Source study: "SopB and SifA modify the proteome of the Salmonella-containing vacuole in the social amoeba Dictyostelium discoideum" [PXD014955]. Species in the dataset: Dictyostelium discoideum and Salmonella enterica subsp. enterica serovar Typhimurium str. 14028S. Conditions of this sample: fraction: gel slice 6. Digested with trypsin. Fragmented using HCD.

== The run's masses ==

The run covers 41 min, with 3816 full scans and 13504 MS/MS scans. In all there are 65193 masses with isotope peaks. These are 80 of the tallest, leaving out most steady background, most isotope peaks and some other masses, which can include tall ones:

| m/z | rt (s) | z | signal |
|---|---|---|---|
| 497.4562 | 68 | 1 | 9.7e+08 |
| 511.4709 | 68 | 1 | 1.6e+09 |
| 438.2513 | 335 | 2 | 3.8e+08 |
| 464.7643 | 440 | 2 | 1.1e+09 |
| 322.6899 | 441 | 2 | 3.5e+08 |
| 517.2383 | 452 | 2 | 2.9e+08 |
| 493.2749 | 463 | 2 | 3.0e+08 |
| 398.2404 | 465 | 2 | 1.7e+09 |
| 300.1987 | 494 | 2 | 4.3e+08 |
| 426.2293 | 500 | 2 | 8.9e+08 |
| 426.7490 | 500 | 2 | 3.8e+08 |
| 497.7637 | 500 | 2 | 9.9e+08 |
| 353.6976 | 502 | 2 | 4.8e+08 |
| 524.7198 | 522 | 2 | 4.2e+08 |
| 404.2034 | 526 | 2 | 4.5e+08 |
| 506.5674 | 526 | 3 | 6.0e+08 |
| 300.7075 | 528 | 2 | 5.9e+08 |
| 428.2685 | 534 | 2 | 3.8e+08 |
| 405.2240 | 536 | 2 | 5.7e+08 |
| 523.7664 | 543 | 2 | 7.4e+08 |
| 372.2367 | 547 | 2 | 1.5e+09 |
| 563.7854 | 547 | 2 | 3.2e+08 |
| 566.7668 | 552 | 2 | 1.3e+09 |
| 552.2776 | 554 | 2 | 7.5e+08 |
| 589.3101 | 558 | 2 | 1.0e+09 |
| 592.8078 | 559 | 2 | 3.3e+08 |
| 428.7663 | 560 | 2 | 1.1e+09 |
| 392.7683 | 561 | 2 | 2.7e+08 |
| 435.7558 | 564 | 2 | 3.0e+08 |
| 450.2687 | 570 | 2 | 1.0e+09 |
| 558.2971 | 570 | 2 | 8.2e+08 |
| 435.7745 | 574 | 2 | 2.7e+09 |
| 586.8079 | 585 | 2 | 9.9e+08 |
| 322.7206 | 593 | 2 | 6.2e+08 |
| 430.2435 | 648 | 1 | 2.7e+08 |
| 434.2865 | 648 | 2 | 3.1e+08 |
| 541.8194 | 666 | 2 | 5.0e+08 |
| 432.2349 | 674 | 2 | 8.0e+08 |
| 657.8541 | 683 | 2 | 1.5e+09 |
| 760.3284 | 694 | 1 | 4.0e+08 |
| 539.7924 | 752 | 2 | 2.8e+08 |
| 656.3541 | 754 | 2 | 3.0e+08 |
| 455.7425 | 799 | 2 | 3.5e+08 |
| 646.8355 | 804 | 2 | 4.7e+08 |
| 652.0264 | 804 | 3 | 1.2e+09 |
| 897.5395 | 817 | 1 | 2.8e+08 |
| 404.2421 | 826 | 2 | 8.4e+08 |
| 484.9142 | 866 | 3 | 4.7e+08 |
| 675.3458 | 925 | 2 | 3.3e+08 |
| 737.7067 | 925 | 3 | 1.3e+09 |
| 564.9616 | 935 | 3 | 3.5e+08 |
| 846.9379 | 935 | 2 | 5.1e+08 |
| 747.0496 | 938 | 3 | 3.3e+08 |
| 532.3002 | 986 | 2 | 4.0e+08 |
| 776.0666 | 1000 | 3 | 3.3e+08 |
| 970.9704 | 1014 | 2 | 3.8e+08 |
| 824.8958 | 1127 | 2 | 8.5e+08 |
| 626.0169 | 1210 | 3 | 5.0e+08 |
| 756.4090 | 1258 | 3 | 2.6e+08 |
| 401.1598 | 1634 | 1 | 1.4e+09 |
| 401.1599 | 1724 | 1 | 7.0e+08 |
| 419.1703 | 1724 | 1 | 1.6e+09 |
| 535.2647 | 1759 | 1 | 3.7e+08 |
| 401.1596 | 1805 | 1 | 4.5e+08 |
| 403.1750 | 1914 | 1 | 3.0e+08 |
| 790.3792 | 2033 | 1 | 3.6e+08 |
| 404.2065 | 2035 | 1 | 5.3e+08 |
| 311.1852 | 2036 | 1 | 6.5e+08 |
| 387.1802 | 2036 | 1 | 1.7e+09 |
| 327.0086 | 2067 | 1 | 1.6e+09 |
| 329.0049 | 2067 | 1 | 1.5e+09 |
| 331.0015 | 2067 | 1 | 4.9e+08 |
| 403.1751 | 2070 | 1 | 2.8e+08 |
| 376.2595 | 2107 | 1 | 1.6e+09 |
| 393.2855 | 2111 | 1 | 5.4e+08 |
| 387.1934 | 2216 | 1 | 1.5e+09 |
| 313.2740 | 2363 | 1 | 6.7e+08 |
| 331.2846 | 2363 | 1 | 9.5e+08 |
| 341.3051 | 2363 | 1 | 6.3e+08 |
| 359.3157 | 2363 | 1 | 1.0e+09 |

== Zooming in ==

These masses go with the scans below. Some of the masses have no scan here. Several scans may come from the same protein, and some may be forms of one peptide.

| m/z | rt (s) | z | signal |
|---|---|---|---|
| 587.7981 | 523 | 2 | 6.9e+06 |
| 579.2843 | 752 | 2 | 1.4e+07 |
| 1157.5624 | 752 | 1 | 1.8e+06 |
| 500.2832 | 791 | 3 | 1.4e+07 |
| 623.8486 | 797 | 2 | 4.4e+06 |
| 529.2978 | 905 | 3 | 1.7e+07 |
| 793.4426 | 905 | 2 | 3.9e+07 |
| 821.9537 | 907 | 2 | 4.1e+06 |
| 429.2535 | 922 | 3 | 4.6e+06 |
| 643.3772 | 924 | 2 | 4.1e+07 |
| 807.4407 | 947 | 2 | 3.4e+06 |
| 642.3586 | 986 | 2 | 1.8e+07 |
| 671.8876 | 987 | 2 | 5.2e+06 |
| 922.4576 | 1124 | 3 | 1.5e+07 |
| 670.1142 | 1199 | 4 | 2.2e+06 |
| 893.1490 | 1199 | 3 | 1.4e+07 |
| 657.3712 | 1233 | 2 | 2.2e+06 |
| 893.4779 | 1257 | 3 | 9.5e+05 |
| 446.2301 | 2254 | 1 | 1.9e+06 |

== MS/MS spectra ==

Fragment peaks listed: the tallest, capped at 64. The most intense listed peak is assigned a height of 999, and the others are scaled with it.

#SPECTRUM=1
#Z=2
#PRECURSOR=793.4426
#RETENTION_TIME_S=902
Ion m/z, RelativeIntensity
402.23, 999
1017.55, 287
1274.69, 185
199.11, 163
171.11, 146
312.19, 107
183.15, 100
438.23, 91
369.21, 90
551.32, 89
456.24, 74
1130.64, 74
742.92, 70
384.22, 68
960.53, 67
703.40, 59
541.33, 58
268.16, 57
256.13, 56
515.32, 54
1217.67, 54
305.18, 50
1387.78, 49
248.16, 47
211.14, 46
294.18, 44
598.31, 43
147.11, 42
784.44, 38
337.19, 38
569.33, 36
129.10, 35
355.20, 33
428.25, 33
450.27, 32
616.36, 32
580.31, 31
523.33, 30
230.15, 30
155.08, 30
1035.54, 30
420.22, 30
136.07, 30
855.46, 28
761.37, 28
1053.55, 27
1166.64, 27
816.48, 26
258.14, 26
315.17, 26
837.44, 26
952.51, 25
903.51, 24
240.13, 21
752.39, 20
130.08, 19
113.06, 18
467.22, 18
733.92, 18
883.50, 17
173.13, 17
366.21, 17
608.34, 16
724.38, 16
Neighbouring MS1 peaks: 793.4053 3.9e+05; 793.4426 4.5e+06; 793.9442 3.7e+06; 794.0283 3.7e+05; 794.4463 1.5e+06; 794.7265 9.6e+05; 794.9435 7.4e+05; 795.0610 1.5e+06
Proposed peptides:
- TPIGSIGGSLSTIPGTK [99%]
Protein: Probable acetyl-CoA acetyltransferase (DDB_G0271544, Q86AD9)
Ion assignments: y2 (248.16), y3 (305.18), y4 (402.23), y5 (515.32), y6 (616.36), y7 (703.40), y8 (816.48), y9 (903.51), y10 (960.53), y11 (1017.55), y12 (1130.64), y13 (1217.67), y14 (1274.69), y15 (1387.78), y16^2 (742.92), b2 (199.11), b3 (312.19), b4 (369.21), b5 (456.24), b6 (569.33), y2-H2O (230.15), y4-H2O (384.22), y16-H2O^2 (733.92), b3-H2O (294.18), b5-H2O (438.23), b6-H2O (551.32), b7-H2O (608.34), b9-H2O (752.39), b11-H2O (952.51), b12-H2O (1053.55), b13-H2O (1166.64), a2 (171.11), a5 (428.25), a6 (541.33), p-H2O^2 (784.44), internal PI-CO (183.15), internal PI (211.14), internal IGS-H2O (240.13), internal PGT (256.13), internal IGS (258.14), internal PIG (268.16), internal GSIG (315.17), internal PIGS (355.20)

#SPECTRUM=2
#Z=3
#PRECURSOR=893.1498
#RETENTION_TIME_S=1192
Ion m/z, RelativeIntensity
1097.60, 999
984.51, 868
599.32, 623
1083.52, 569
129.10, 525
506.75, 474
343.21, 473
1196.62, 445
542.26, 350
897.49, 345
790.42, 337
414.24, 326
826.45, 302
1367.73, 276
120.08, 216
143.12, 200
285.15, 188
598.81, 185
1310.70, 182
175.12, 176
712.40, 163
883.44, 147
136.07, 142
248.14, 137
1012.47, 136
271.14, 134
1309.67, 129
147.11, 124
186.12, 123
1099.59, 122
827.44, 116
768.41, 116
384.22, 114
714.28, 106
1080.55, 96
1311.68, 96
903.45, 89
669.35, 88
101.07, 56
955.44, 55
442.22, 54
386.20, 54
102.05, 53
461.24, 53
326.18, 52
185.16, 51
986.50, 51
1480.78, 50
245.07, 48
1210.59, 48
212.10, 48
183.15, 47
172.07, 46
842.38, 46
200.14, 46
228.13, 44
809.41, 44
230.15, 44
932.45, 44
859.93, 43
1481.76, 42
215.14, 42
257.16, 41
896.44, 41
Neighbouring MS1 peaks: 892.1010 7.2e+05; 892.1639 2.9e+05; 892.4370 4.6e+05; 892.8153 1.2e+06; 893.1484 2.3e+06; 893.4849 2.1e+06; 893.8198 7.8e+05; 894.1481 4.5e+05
Proposed peptides:
- AGIKPSDVDEAIIGNVISANLGQAPAR with an M+1 precursor [99%]
Protein: Probable acetyl-CoA acetyltransferase (DDB_G0271544, Q86AD9)
Ion assignments: y1 (175.12), y3 (343.21), y4 (414.24), y6 (599.32), y7 (712.40), y8 (826.45), y9 (897.49), y10 (984.51), y11 (1097.60), y13 (1310.70), y14 (1367.73), b7 (669.35), b8 (768.41), b9 (883.44), b9^2 (442.22), b10 (1012.47), b10^2 (506.75), b11 (1083.52), b11^2 (542.26), b12 (1196.62), b12^2 (598.81), b13 (1309.67), b15 (1480.78), b16^2 (790.42), y3-NH3 (326.18), y8-NH3 (809.41), y11-NH3 (1080.55), a2 (101.07), internal GN (172.07), internal NL-CO (200.14), internal NL (228.13), internal DE (245.07), internal GNV (271.14), internal IGN (285.15), internal IGNV (384.22), internal ISAN (386.20), E immonium (102.05)

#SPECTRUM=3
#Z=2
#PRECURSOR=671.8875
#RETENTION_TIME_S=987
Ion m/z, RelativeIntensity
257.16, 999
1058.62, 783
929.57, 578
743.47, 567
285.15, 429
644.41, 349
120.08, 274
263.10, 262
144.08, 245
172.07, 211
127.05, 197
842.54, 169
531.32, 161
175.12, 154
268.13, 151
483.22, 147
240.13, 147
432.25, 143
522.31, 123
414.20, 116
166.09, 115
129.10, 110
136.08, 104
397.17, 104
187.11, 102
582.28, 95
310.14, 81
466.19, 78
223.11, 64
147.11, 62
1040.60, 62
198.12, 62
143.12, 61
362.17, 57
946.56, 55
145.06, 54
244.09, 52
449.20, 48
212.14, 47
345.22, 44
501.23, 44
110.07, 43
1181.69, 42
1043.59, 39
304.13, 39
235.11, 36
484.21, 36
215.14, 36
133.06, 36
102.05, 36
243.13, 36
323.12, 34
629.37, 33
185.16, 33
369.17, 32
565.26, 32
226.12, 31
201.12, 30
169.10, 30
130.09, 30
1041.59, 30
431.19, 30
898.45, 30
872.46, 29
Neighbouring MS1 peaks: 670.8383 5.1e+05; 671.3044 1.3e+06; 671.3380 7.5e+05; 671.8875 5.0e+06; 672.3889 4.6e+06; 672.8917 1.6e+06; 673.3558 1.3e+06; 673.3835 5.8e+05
Proposed peptides:
- (cam)-NLESVVIVSAVR [75%]
Protein: Probable acetyl-CoA acetyltransferase (DDB_G0271544, Q86AD9), if the peptide is right
Ion assignments: y1 (175.12), y3 (345.22), y4 (432.25), y5 (531.32), y6 (644.41), y7 (743.47), y8 (842.54), y9 (929.57), y10 (1058.62), b1 (172.07), b2 (285.15), b3 (414.20), b4 (501.23), y10-H2O (1040.60), y10-NH3 (1041.59), b2-NH3 (268.13), b3-NH3 (397.17), b4-H2O (483.22), b5-H2O (582.28), a1 (144.08), a2 (257.16), internal SV-H2O (169.10), internal SV (187.11), internal LE-CO (215.14), internal LE (243.13), E immonium (102.05)

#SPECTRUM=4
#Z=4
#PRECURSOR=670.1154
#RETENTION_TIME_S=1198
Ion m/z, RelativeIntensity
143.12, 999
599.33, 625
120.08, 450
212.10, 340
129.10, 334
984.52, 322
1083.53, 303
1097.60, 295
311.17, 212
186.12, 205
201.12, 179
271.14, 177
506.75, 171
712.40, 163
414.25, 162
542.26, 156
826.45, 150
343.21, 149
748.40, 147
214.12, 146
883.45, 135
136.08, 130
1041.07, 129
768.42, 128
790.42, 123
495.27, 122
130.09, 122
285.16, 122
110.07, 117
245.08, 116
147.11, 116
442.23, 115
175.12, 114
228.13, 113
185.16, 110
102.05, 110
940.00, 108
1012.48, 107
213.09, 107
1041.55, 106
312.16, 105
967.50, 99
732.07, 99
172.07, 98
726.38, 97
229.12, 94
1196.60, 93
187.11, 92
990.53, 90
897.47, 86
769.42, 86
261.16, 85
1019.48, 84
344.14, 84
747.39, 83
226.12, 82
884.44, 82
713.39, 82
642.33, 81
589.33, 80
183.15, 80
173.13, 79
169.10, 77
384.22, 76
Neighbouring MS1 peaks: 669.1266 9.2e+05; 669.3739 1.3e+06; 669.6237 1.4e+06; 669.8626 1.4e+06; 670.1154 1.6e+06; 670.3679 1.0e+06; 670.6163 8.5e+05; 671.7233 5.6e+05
Proposed peptides:
- AGIKPSDVDEAIIGNVISANLGQAPAR with an M+1 precursor [99%]
Protein: Probable acetyl-CoA acetyltransferase (DDB_G0271544, Q86AD9)
Ion assignments: y1 (175.12), y3 (343.21), y4 (414.25), y6 (599.33), y7 (712.40), y8 (826.45), y9 (897.47), y10 (984.52), y11 (1097.60), b8 (768.42), b9 (883.45), b9^2 (442.23), b10 (1012.48), b10^2 (506.75), b11 (1083.53), b11^2 (542.26), b12 (1196.60), b16^2 (790.42), y10-NH3 (967.50), internal GNV (271.14), internal IGN (285.16), internal VDE (344.14), internal IGNV (384.22), E immonium (102.05)

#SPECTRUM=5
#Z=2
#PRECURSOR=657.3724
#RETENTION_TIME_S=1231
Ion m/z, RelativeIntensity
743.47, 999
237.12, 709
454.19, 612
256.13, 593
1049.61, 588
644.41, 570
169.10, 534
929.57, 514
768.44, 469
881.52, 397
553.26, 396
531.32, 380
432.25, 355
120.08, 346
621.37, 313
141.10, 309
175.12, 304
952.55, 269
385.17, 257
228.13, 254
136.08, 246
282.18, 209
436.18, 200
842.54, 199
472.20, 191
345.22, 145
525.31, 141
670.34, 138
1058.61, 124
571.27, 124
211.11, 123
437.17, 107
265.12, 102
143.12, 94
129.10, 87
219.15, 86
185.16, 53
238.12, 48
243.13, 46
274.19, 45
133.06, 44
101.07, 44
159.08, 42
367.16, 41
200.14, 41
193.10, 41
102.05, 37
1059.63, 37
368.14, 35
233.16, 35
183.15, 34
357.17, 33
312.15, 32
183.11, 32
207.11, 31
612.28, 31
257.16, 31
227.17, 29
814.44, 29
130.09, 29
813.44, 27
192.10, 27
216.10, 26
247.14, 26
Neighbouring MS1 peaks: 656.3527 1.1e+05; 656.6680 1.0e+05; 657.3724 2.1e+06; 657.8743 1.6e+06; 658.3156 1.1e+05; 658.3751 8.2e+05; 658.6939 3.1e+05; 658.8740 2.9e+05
Proposed peptides:
- (fo)-NLESVVIVSAVR [85%]
Protein: Probable acetyl-CoA acetyltransferase (DDB_G0271544, Q86AD9)
Ion assignments: y1 (175.12), y2 (274.19), y3 (345.22), y4 (432.25), y5 (531.32), y6 (644.41), y7 (743.47), y8 (842.54), y9 (929.57), y10 (1058.61), b2 (256.13), b3 (385.17), b4 (472.20), b5 (571.27), b6 (670.34), y2-NH3 (257.16), b2-H2O (238.12), b3-H2O (367.16), b3-NH3 (368.14), b4-H2O (454.19), b5-H2O (553.26), a2 (228.13), a3 (357.17), internal SA (159.08), internal LE (243.13), E immonium (102.05)

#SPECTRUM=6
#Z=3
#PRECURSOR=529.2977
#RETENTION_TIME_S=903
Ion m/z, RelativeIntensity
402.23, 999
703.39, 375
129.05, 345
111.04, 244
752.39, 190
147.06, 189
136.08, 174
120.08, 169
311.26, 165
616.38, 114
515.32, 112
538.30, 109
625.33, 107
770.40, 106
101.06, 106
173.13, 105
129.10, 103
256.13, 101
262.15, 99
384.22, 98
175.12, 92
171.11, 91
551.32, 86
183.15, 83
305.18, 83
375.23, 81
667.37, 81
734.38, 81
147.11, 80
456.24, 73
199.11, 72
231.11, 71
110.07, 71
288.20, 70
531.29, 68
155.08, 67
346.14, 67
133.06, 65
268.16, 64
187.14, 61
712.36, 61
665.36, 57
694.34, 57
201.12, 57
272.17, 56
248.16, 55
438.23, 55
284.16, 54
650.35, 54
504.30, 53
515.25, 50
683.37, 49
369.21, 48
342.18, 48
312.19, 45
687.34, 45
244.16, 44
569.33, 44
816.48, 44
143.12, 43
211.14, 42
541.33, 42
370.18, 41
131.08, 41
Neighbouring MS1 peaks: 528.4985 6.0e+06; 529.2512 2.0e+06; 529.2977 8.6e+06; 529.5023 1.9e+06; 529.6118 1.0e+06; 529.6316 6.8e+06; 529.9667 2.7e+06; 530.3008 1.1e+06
The same neutral mass as scan 1, at another charge and at about the same time. Recurring here: that scan's b5, b6, y2, y3, y4, y5, y7 and y8.
Proposed peptides:
- TPIGSIGGSLSTIPGTK [99%]
Protein: Probable acetyl-CoA acetyltransferase (DDB_G0271544, Q86AD9)
Ion assignments: y1 (147.11), y2 (248.16), y3 (305.18), y4 (402.23), y5 (515.32), y7 (703.39), y8 (816.48), b2 (199.11), b3 (312.19), b4 (369.21), b5 (456.24), b6 (569.33), b8 (683.37), b9 (770.40), y1-H2O (129.10), y4-H2O (384.22), b5-H2O (438.23), b6-H2O (551.32), b8-H2O (665.36), b9-H2O (752.39), a2 (171.11), a6 (541.33), internal PG (155.08), internal SI-CO (173.13), internal PI-CO (183.15), internal SI (201.12), internal PI (211.14), internal PGT (256.13), internal PIG (268.16)

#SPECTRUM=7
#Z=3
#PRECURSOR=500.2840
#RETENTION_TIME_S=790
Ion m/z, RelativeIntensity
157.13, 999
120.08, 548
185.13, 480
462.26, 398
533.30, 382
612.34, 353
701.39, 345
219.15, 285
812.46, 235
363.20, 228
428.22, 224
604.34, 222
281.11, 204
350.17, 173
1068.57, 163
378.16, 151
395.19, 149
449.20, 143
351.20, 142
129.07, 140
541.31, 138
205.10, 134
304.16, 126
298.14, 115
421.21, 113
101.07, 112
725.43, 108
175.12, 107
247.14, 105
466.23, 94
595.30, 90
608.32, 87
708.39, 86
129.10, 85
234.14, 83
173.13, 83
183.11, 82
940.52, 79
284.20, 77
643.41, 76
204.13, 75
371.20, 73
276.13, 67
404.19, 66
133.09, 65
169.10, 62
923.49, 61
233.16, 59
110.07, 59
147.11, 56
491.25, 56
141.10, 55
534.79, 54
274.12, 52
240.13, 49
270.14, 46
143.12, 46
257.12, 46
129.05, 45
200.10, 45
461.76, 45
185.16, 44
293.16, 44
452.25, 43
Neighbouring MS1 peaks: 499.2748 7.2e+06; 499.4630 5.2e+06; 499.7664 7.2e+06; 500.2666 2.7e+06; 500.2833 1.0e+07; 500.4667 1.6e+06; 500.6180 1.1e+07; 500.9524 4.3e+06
Proposed peptides:
- AIVFGAQSIALGHSK [99%]
Protein: Probable acetyl-CoA acetyltransferase (DDB_G0271544, Q86AD9)
Ion assignments: y1 (147.11), y2 (234.14), y3 (371.20), y4 (428.22), y5 (541.31), y6 (612.34), y7 (725.43), y8 (812.46), y9 (940.52), y11 (1068.57), y11^2 (534.79), y12^2 (608.32), b2 (185.13), b3 (284.20), y1-H2O (129.10), y9-NH3 (923.49), y9-H2O^2 (461.76), a2 (157.13), internal GA (129.07), internal AQ (200.10), internal FG (205.10), internal VF-CO (219.15), internal VF (247.14), internal GAQ (257.12), internal FGA (276.13), internal VFG (304.16), internal FGAQ (404.19), Q immonium (101.07), H immonium (110.07), F immonium (120.08)

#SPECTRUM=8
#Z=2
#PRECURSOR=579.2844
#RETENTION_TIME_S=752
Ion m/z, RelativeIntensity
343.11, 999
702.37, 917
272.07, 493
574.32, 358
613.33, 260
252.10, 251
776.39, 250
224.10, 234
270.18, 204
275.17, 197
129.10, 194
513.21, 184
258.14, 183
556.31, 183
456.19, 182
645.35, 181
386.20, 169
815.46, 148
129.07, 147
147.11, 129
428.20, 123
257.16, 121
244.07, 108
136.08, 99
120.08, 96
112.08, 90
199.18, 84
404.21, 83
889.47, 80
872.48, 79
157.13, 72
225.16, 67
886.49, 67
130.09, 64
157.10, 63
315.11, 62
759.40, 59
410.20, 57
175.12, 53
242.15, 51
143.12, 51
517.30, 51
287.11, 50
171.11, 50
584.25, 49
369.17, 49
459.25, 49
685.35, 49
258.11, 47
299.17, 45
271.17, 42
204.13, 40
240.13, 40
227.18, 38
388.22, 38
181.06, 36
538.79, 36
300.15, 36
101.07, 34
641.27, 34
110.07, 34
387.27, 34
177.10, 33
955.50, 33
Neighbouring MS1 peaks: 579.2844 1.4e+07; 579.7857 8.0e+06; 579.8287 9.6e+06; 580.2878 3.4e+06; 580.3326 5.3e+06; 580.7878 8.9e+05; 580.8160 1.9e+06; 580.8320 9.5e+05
Proposed peptides:
- (pyro)-QC(cam)ALGAGLEQK [99%]
Protein: Probable acetyl-CoA acetyltransferase (DDB_G0271544, Q86AD9)
Ion assignments: y1 (147.11), y2 (275.17), y3 (404.21), y4 (517.30), y5 (574.32), y6 (645.35), y7 (702.37), y8 (815.46), y9 (886.49), b2 (272.07), b3 (343.11), b4 (456.19), b5 (513.21), b6 (584.25), b7 (641.27), y1-H2O (129.10), y1-NH3 (130.09), y2-H2O (257.16), y2-NH3 (258.14), y3-H2O (386.20), y5-H2O (556.31), y7-NH3 (685.35), a2 (244.07), a3 (315.11), internal GA (129.07), internal LG-CO (143.12), internal LG (171.11), internal ALG (242.15), internal EQ (258.11), internal LGAG (299.17), internal GLE (300.15), Q immonium (101.07)

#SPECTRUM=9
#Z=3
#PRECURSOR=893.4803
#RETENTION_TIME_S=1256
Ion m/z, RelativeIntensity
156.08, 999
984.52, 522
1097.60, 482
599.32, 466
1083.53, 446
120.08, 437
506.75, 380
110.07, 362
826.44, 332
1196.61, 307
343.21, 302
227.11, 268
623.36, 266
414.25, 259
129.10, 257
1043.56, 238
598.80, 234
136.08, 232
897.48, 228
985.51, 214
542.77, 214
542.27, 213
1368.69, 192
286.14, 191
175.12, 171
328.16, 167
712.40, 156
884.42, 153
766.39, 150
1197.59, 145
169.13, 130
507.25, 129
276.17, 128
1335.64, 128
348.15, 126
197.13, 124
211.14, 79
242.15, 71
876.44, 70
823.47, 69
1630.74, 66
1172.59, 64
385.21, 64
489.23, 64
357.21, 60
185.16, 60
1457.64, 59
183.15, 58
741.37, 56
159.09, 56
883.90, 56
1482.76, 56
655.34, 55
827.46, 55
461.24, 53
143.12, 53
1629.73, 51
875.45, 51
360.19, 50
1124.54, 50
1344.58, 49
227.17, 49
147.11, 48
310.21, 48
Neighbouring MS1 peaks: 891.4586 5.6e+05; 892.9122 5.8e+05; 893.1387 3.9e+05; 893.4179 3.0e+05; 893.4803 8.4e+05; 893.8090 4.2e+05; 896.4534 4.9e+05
Proposed peptides:
- AGIKPSDVDEAIIGN(deam)VISANLGQAPAR with an M+1 precursor [75%]
- AGIKPSDVDEAIIGNVISANLGQAPAR with an M+2 precursor [15%]
The 1 Da shift has two readings: isotope or deamidation.
Protein: Probable acetyl-CoA acetyltransferase (DDB_G0271544, Q86AD9)
Ion assignments, assuming the first: y1 (175.12), y3 (343.21), y4 (414.25), y6 (599.32), y7 (712.40), y8 (826.44), y9 (897.48), y10 (984.52), y11 (1097.60), b3 (242.15), b10^2 (506.75), b11 (1083.53), b11^2 (542.27), b12 (1196.61), b12^2 (598.80), b15^2 (741.37), internal II (227.17), internal IGN(deam) (286.14), internal IGN(deam)V (385.21), b11^2+i (542.77)

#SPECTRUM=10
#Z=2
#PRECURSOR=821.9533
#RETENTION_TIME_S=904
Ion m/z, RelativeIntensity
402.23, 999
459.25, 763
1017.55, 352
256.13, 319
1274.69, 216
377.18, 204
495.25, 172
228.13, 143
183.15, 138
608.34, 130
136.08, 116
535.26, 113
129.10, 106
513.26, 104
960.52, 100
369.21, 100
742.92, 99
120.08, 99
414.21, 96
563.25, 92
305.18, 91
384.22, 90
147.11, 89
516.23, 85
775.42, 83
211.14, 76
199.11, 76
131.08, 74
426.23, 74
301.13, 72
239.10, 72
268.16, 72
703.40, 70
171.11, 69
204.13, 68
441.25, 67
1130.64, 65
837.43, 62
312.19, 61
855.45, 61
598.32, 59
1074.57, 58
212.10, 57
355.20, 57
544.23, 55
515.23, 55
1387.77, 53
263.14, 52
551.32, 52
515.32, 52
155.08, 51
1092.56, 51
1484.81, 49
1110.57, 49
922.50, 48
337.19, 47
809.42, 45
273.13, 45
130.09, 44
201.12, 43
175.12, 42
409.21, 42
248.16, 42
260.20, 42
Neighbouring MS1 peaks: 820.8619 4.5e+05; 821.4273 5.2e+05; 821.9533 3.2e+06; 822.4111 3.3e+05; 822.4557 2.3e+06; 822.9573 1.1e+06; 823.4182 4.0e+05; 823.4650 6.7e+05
Relative to scan 6, the neutral mass is about 57.02 Da heavier. Recurring here: scan 6's y1, y2, y3, y4, y5 and y7. Shifted by that mass: scan 6's b2 to 256.13, b3 to 369.21, b4 to 426.23, b5 to 513.26.
Proposed peptides:
- (cam)-TPIGSIGGSLSTIPGTK [65%]
Protein: Probable acetyl-CoA acetyltransferase (DDB_G0271544, Q86AD9), if the peptide is right
Ion assignments: y1 (147.11), y2 (248.16), y3 (305.18), y4 (402.23), y5 (515.32), y7 (703.40), y10 (960.52), y11 (1017.55), y12 (1130.64), y14 (1274.69), y15 (1387.77), y16 (1484.81), y16^2 (742.92), b2 (256.13), b3 (369.21), b4 (426.23), b5 (513.26), y1-H2O (129.10), y1-NH3 (130.09), y4-H2O (384.22), b5-H2O (495.25), b6-H2O (608.34), b9-H2O (809.42), b10-H2O (922.50), b12-H2O (1110.57), a1 (131.08), a2 (228.13), internal PG (155.08), internal IG (171.11), internal PI-CO (183.15), internal SI (201.12), internal PI (211.14), internal PIG (268.16), internal TIP (312.19), internal PIGS (355.20)

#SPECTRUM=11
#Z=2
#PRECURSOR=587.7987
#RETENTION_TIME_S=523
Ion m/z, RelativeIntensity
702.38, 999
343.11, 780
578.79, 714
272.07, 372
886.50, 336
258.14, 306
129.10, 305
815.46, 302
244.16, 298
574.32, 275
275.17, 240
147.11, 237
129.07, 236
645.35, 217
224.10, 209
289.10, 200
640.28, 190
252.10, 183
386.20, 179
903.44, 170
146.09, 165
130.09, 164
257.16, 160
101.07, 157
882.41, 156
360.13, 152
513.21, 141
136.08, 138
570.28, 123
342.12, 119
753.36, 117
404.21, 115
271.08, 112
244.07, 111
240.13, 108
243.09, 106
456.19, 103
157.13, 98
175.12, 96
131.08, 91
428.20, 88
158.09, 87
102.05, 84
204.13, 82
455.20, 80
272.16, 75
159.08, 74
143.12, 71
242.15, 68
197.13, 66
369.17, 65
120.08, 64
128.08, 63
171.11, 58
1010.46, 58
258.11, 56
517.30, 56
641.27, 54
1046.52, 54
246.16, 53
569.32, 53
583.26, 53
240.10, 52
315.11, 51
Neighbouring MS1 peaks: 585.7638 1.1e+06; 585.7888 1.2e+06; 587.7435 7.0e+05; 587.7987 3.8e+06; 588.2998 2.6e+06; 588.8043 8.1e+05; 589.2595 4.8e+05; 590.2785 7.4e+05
Against scan 8, the neutral mass is about 17.03 Da heavier. The peaks in common include scan 8's y2, y3, y4, y5, y6, y7, y8 and y9. Moved by the same mass: scan 8's b2 to 289.10, b3 to 360.13.
Proposed peptides:
- QC(cam)ALGAGLEQK [99%]
Protein: Probable acetyl-CoA acetyltransferase (DDB_G0271544, Q86AD9)
Ion assignments: y1 (147.11), y2 (275.17), y3 (404.21), y4 (517.30), y5 (574.32), y6 (645.35), y7 (702.38), y8 (815.46), y9 (886.50), b2 (289.10), b3 (360.13), y1-H2O (129.10), y1-NH3 (130.09), y2-H2O (257.16), y2-NH3 (258.14), y3-H2O (386.20), b2-H2O (271.08), b2-NH3 (272.07), b3-H2O (342.12), b3-NH3 (343.11), b4-H2O (455.20), b4-NH3 (456.19), b5-NH3 (513.21), b6-H2O (583.26), b7-H2O (640.28), b7-NH3 (641.27), b8-H2O (753.36), b9-H2O (882.41), a1 (101.07), p-H2O^2 (578.79), internal GA (129.07), internal LG-CO (143.12), internal LG (171.11), internal EQ-H2O (240.10), internal ALG (242.15), internal EQ (258.11), E immonium (102.05)

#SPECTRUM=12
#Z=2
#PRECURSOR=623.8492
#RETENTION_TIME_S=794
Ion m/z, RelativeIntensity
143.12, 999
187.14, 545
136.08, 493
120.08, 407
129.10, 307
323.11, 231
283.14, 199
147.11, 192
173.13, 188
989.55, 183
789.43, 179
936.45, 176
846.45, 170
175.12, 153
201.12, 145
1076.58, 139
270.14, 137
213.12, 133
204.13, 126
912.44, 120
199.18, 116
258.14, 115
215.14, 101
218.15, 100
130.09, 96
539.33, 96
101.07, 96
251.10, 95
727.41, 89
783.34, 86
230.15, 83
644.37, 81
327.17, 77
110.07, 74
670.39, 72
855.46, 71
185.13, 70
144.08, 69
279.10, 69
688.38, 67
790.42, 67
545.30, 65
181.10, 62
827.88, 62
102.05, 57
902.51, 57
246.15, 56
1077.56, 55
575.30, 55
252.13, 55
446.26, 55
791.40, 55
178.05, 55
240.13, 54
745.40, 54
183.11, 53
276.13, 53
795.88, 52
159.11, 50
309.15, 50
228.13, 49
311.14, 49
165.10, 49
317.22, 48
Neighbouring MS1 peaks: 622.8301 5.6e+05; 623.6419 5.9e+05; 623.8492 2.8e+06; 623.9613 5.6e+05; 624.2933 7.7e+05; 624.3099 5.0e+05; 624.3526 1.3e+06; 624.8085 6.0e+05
Proposed peptides: unassigned

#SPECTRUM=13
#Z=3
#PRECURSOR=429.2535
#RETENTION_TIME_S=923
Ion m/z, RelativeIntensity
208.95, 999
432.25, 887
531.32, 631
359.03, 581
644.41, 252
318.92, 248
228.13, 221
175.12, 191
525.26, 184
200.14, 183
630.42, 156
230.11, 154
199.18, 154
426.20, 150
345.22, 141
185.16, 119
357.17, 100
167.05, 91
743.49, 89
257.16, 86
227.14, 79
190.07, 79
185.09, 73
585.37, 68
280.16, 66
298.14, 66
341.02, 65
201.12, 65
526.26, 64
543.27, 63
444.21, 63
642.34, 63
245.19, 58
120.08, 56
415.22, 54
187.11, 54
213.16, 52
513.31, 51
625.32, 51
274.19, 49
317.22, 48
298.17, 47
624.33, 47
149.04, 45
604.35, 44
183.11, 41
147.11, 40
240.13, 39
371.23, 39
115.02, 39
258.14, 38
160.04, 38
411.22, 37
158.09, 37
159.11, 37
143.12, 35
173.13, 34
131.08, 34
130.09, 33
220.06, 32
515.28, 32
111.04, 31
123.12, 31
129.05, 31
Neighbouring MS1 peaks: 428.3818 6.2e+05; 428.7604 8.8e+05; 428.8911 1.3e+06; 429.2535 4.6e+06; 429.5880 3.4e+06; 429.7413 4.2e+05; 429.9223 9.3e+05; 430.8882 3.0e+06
Compared with scan 5, the neutral mass is about 27.99 Da lighter. Shared peaks include that scan's y1, y2, y3, y4, y5 and y6. Shifted by that mass: that scan's b2 to 228.13, b3 to 357.17, b4 to 444.21, b5 to 543.27, b6 to 642.34.
Proposed peptides:
- NLESVVIVSAVR [99%]
Protein: Probable acetyl-CoA acetyltransferase (DDB_G0271544, Q86AD9)
Ion assignments: y1 (175.12), y2 (274.19), y3 (345.22), y4 (432.25), y5 (531.32), y6 (644.41), b2 (228.13), b3 (357.17), b4 (444.21), b5 (543.27), b6 (642.34), y1-NH3 (158.09), y2-NH3 (257.16), y4-NH3 (415.22), y5-H2O (513.31), b4-H2O (426.20), b5-H2O (525.26), b6-H2O (624.33), b6-NH3 (625.32), a2 (200.14), a5 (515.28), internal SV-CO (159.11), internal VI-CO (185.16), internal SV (187.11), internal VI (213.16), internal VSA-H2O (240.13), internal VSA (258.14), internal IVSA (371.23)

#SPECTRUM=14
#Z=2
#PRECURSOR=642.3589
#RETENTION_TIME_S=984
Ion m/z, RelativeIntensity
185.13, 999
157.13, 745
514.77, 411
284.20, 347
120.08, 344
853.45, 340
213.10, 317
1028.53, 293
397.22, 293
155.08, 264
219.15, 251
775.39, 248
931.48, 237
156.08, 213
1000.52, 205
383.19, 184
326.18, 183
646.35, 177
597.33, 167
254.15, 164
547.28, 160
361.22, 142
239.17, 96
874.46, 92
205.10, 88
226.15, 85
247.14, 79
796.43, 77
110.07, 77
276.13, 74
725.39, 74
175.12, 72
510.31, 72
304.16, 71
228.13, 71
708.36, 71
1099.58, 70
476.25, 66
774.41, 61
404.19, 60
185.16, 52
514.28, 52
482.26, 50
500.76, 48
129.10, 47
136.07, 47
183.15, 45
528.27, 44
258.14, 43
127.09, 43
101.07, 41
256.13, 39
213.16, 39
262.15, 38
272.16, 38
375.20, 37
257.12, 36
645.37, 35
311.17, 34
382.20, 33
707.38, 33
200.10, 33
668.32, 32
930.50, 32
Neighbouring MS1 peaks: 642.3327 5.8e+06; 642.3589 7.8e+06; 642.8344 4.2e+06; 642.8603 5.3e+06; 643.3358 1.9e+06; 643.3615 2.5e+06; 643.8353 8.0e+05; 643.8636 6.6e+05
Relative to scan 7, the neutral mass is about 215.13 Da lighter. Shared peaks include that scan's b2 and b3. Moved by the same mass: scan 7's y3 to 156.08 (y1 here), y4 to 213.10 (y2 here), y5 to 326.18 (y3 here), y6 to 397.22 (y4 here), y8 to 597.33 (y6 here).
Proposed peptides:
- AIVFGAQSIALGH [99%]
Protein: Probable acetyl-CoA acetyltransferase (DDB_G0271544, Q86AD9)
Ion assignments: y1 (156.08), y2 (213.10), y3 (326.18), y4 (397.22), y6 (597.33), y7 (725.39), y8 (796.43), y9 (853.45), y10 (1000.52), y10^2 (500.76), y11 (1099.58), b2 (185.13), b3 (284.20), b8 (774.41), y7-H2O (707.38), y7-NH3 (708.36), a2 (157.13), internal IV-CO (185.16), internal AQ (200.10), internal FG (205.10), internal IV (213.16), internal VF-CO (219.15), internal VF (247.14), internal SIA-H2O (254.15), internal GAQ (257.12), internal SIA (272.16), internal FGA (276.13), internal VFG (304.16), internal VFGA (375.20), internal FGAQ (404.19), Q immonium (101.07), H immonium (110.07), F immonium (120.08)

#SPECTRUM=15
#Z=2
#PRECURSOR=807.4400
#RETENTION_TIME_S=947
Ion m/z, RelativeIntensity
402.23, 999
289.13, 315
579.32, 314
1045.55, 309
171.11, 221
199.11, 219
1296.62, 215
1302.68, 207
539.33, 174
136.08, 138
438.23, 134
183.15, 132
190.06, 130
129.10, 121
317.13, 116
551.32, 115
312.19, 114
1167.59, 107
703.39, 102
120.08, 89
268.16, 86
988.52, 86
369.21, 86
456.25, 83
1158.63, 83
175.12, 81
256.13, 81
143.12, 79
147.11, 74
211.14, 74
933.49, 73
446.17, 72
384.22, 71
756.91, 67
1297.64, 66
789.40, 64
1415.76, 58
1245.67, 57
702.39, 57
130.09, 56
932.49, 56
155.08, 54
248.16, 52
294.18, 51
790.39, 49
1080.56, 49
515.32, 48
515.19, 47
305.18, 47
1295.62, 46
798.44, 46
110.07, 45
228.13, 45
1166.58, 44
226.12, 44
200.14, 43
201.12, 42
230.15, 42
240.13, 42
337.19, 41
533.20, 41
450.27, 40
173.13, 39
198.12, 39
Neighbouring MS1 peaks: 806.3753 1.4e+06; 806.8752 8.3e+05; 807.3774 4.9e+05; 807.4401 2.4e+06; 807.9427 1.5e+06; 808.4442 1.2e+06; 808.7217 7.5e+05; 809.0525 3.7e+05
Relative to scan 6, the neutral mass is about 27.99 Da heavier. Recurring here: that scan's b4, b5, y1, y2, y3, y4, y5 and y7.
Proposed peptides:
- TPIGSIGGS(fo)LSTIPGTK [80%]
- TPIGSIGGSLS(fo)TIPGTK [5%]
The peaks do not settle the modification site.
Protein: Probable acetyl-CoA acetyltransferase (DDB_G0271544, Q86AD9)
Ion assignments, assuming the first: y1 (147.11), y2 (248.16), y3 (305.18), y4 (402.23), y5 (515.32), y7 (703.39), y10 (988.52), y11 (1045.55), y12 (1158.63), y13 (1245.67), y14 (1302.68), y15 (1415.76), y16^2 (756.91), b2 (199.11), b3 (312.19), b4 (369.21), b5 (456.25), y1-H2O (129.10), y1-NH3 (130.09), y2-H2O (230.15), y4-H2O (384.22), b3-H2O (294.18), b5-H2O (438.23), b6-H2O (551.32), a2 (171.11), p-H2O^2 (798.44), internal PG (155.08), internal SI-CO (173.13), internal PI-CO (183.15), internal SI (201.12), internal PI (211.14), internal IGG (228.13), internal PGT (256.13), internal PIG (268.16)

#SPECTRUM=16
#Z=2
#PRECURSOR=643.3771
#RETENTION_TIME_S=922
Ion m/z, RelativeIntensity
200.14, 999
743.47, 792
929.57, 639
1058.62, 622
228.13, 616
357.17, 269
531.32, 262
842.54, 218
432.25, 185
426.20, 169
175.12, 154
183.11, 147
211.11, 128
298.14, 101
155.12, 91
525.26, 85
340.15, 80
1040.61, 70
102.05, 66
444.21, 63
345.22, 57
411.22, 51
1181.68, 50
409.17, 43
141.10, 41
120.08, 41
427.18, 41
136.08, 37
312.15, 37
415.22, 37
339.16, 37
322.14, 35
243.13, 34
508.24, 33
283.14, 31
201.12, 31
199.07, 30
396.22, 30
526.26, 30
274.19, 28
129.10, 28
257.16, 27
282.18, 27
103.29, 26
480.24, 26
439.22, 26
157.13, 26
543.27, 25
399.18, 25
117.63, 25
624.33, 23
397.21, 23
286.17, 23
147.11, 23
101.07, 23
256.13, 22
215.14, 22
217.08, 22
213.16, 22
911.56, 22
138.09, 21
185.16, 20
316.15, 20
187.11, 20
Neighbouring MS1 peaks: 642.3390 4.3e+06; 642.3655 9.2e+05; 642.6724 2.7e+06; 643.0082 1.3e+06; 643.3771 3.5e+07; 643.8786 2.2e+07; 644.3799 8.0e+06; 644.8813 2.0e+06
Same neutral mass as scan 13, in a different charge state and at about the same time. The peaks in common include that scan's b3, b4, b5, y1, y2, y3, y4 and y5.
Proposed peptides:
- NLESVVIVSAVR [99%]
Protein: Probable acetyl-CoA acetyltransferase (DDB_G0271544, Q86AD9)
Ion assignments: y1 (175.12), y2 (274.19), y3 (345.22), y4 (432.25), y5 (531.32), y7 (743.47), y8 (842.54), y9 (929.57), y10 (1058.62), b2 (228.13), b3 (357.17), b4 (444.21), b5 (543.27), y2-NH3 (257.16), y4-NH3 (415.22), y9-H2O (911.56), y10-H2O (1040.61), b2-NH3 (211.11), b3-H2O (339.16), b3-NH3 (340.15), b4-H2O (426.20), b4-NH3 (427.18), b5-H2O (525.26), b6-H2O (624.33), a2 (200.14), internal VI-CO (185.16), internal SV (187.11), internal ES-H2O (199.07), internal VI (213.16), internal LE-CO (215.14), internal ES (217.08), internal LE (243.13), internal SVV (286.17), internal ESV-H2O (298.14), internal ESV (316.15), E immonium (102.05)

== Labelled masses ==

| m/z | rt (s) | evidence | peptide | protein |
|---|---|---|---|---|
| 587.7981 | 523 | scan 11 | QC(cam)ALGAGLEQK | DDB_G0271544 |
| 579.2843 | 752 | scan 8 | (pyro)-QC(cam)ALGAGLEQK | DDB_G0271544 |
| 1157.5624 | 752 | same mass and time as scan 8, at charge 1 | (pyro)-QC(cam)ALGAGLEQK | DDB_G0271544 |
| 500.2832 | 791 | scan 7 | AIVFGAQSIALGHSK | DDB_G0271544 |
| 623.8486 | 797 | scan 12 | not assigned | - |
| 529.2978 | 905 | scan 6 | TPIGSIGGSLSTIPGTK | DDB_G0271544 |
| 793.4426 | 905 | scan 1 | TPIGSIGGSLSTIPGTK | DDB_G0271544 |
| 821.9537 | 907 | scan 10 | (cam)-TPIGSIGGSLSTIPGTK (uncertain) | DDB_G0271544, if the peptide is right |
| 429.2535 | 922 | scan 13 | NLESVVIVSAVR | DDB_G0271544 |
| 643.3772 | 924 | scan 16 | NLESVVIVSAVR | DDB_G0271544 |
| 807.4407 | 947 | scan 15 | TPIGSIGGS(fo)LSTIPGTK (site uncertain) | DDB_G0271544 |
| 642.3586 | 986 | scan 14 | AIVFGAQSIALGH | DDB_G0271544 |
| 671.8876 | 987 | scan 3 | (cam)-NLESVVIVSAVR (uncertain) | DDB_G0271544, if the peptide is right |
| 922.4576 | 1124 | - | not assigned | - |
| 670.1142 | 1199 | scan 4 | AGIKPSDVDEAIIGNVISANLGQAPAR with an M+1 precursor | DDB_G0271544 |
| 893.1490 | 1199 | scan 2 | AGIKPSDVDEAIIGNVISANLGQAPAR with an M+1 precursor | DDB_G0271544 |
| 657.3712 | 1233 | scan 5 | (fo)-NLESVVIVSAVR | DDB_G0271544 |
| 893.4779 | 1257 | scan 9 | AGIKPSDVDEAIIGN(deam)VISANLGQAPAR with an M+1 precursor (uncertain) | DDB_G0271544 |
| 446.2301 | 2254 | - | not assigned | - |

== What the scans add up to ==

- Scans 1, 2, 4, 5, 6, 7, 8, 9, 11, 13, 14, 15 and 16: 6 peptides of Probable acetyl-CoA acetyltransferase (DDB_G0271544, Q86AD9). These scans cover residues 22-50, 63-100 and 116-130 of its 414 residues. Scans 3 and 10 may belong here too.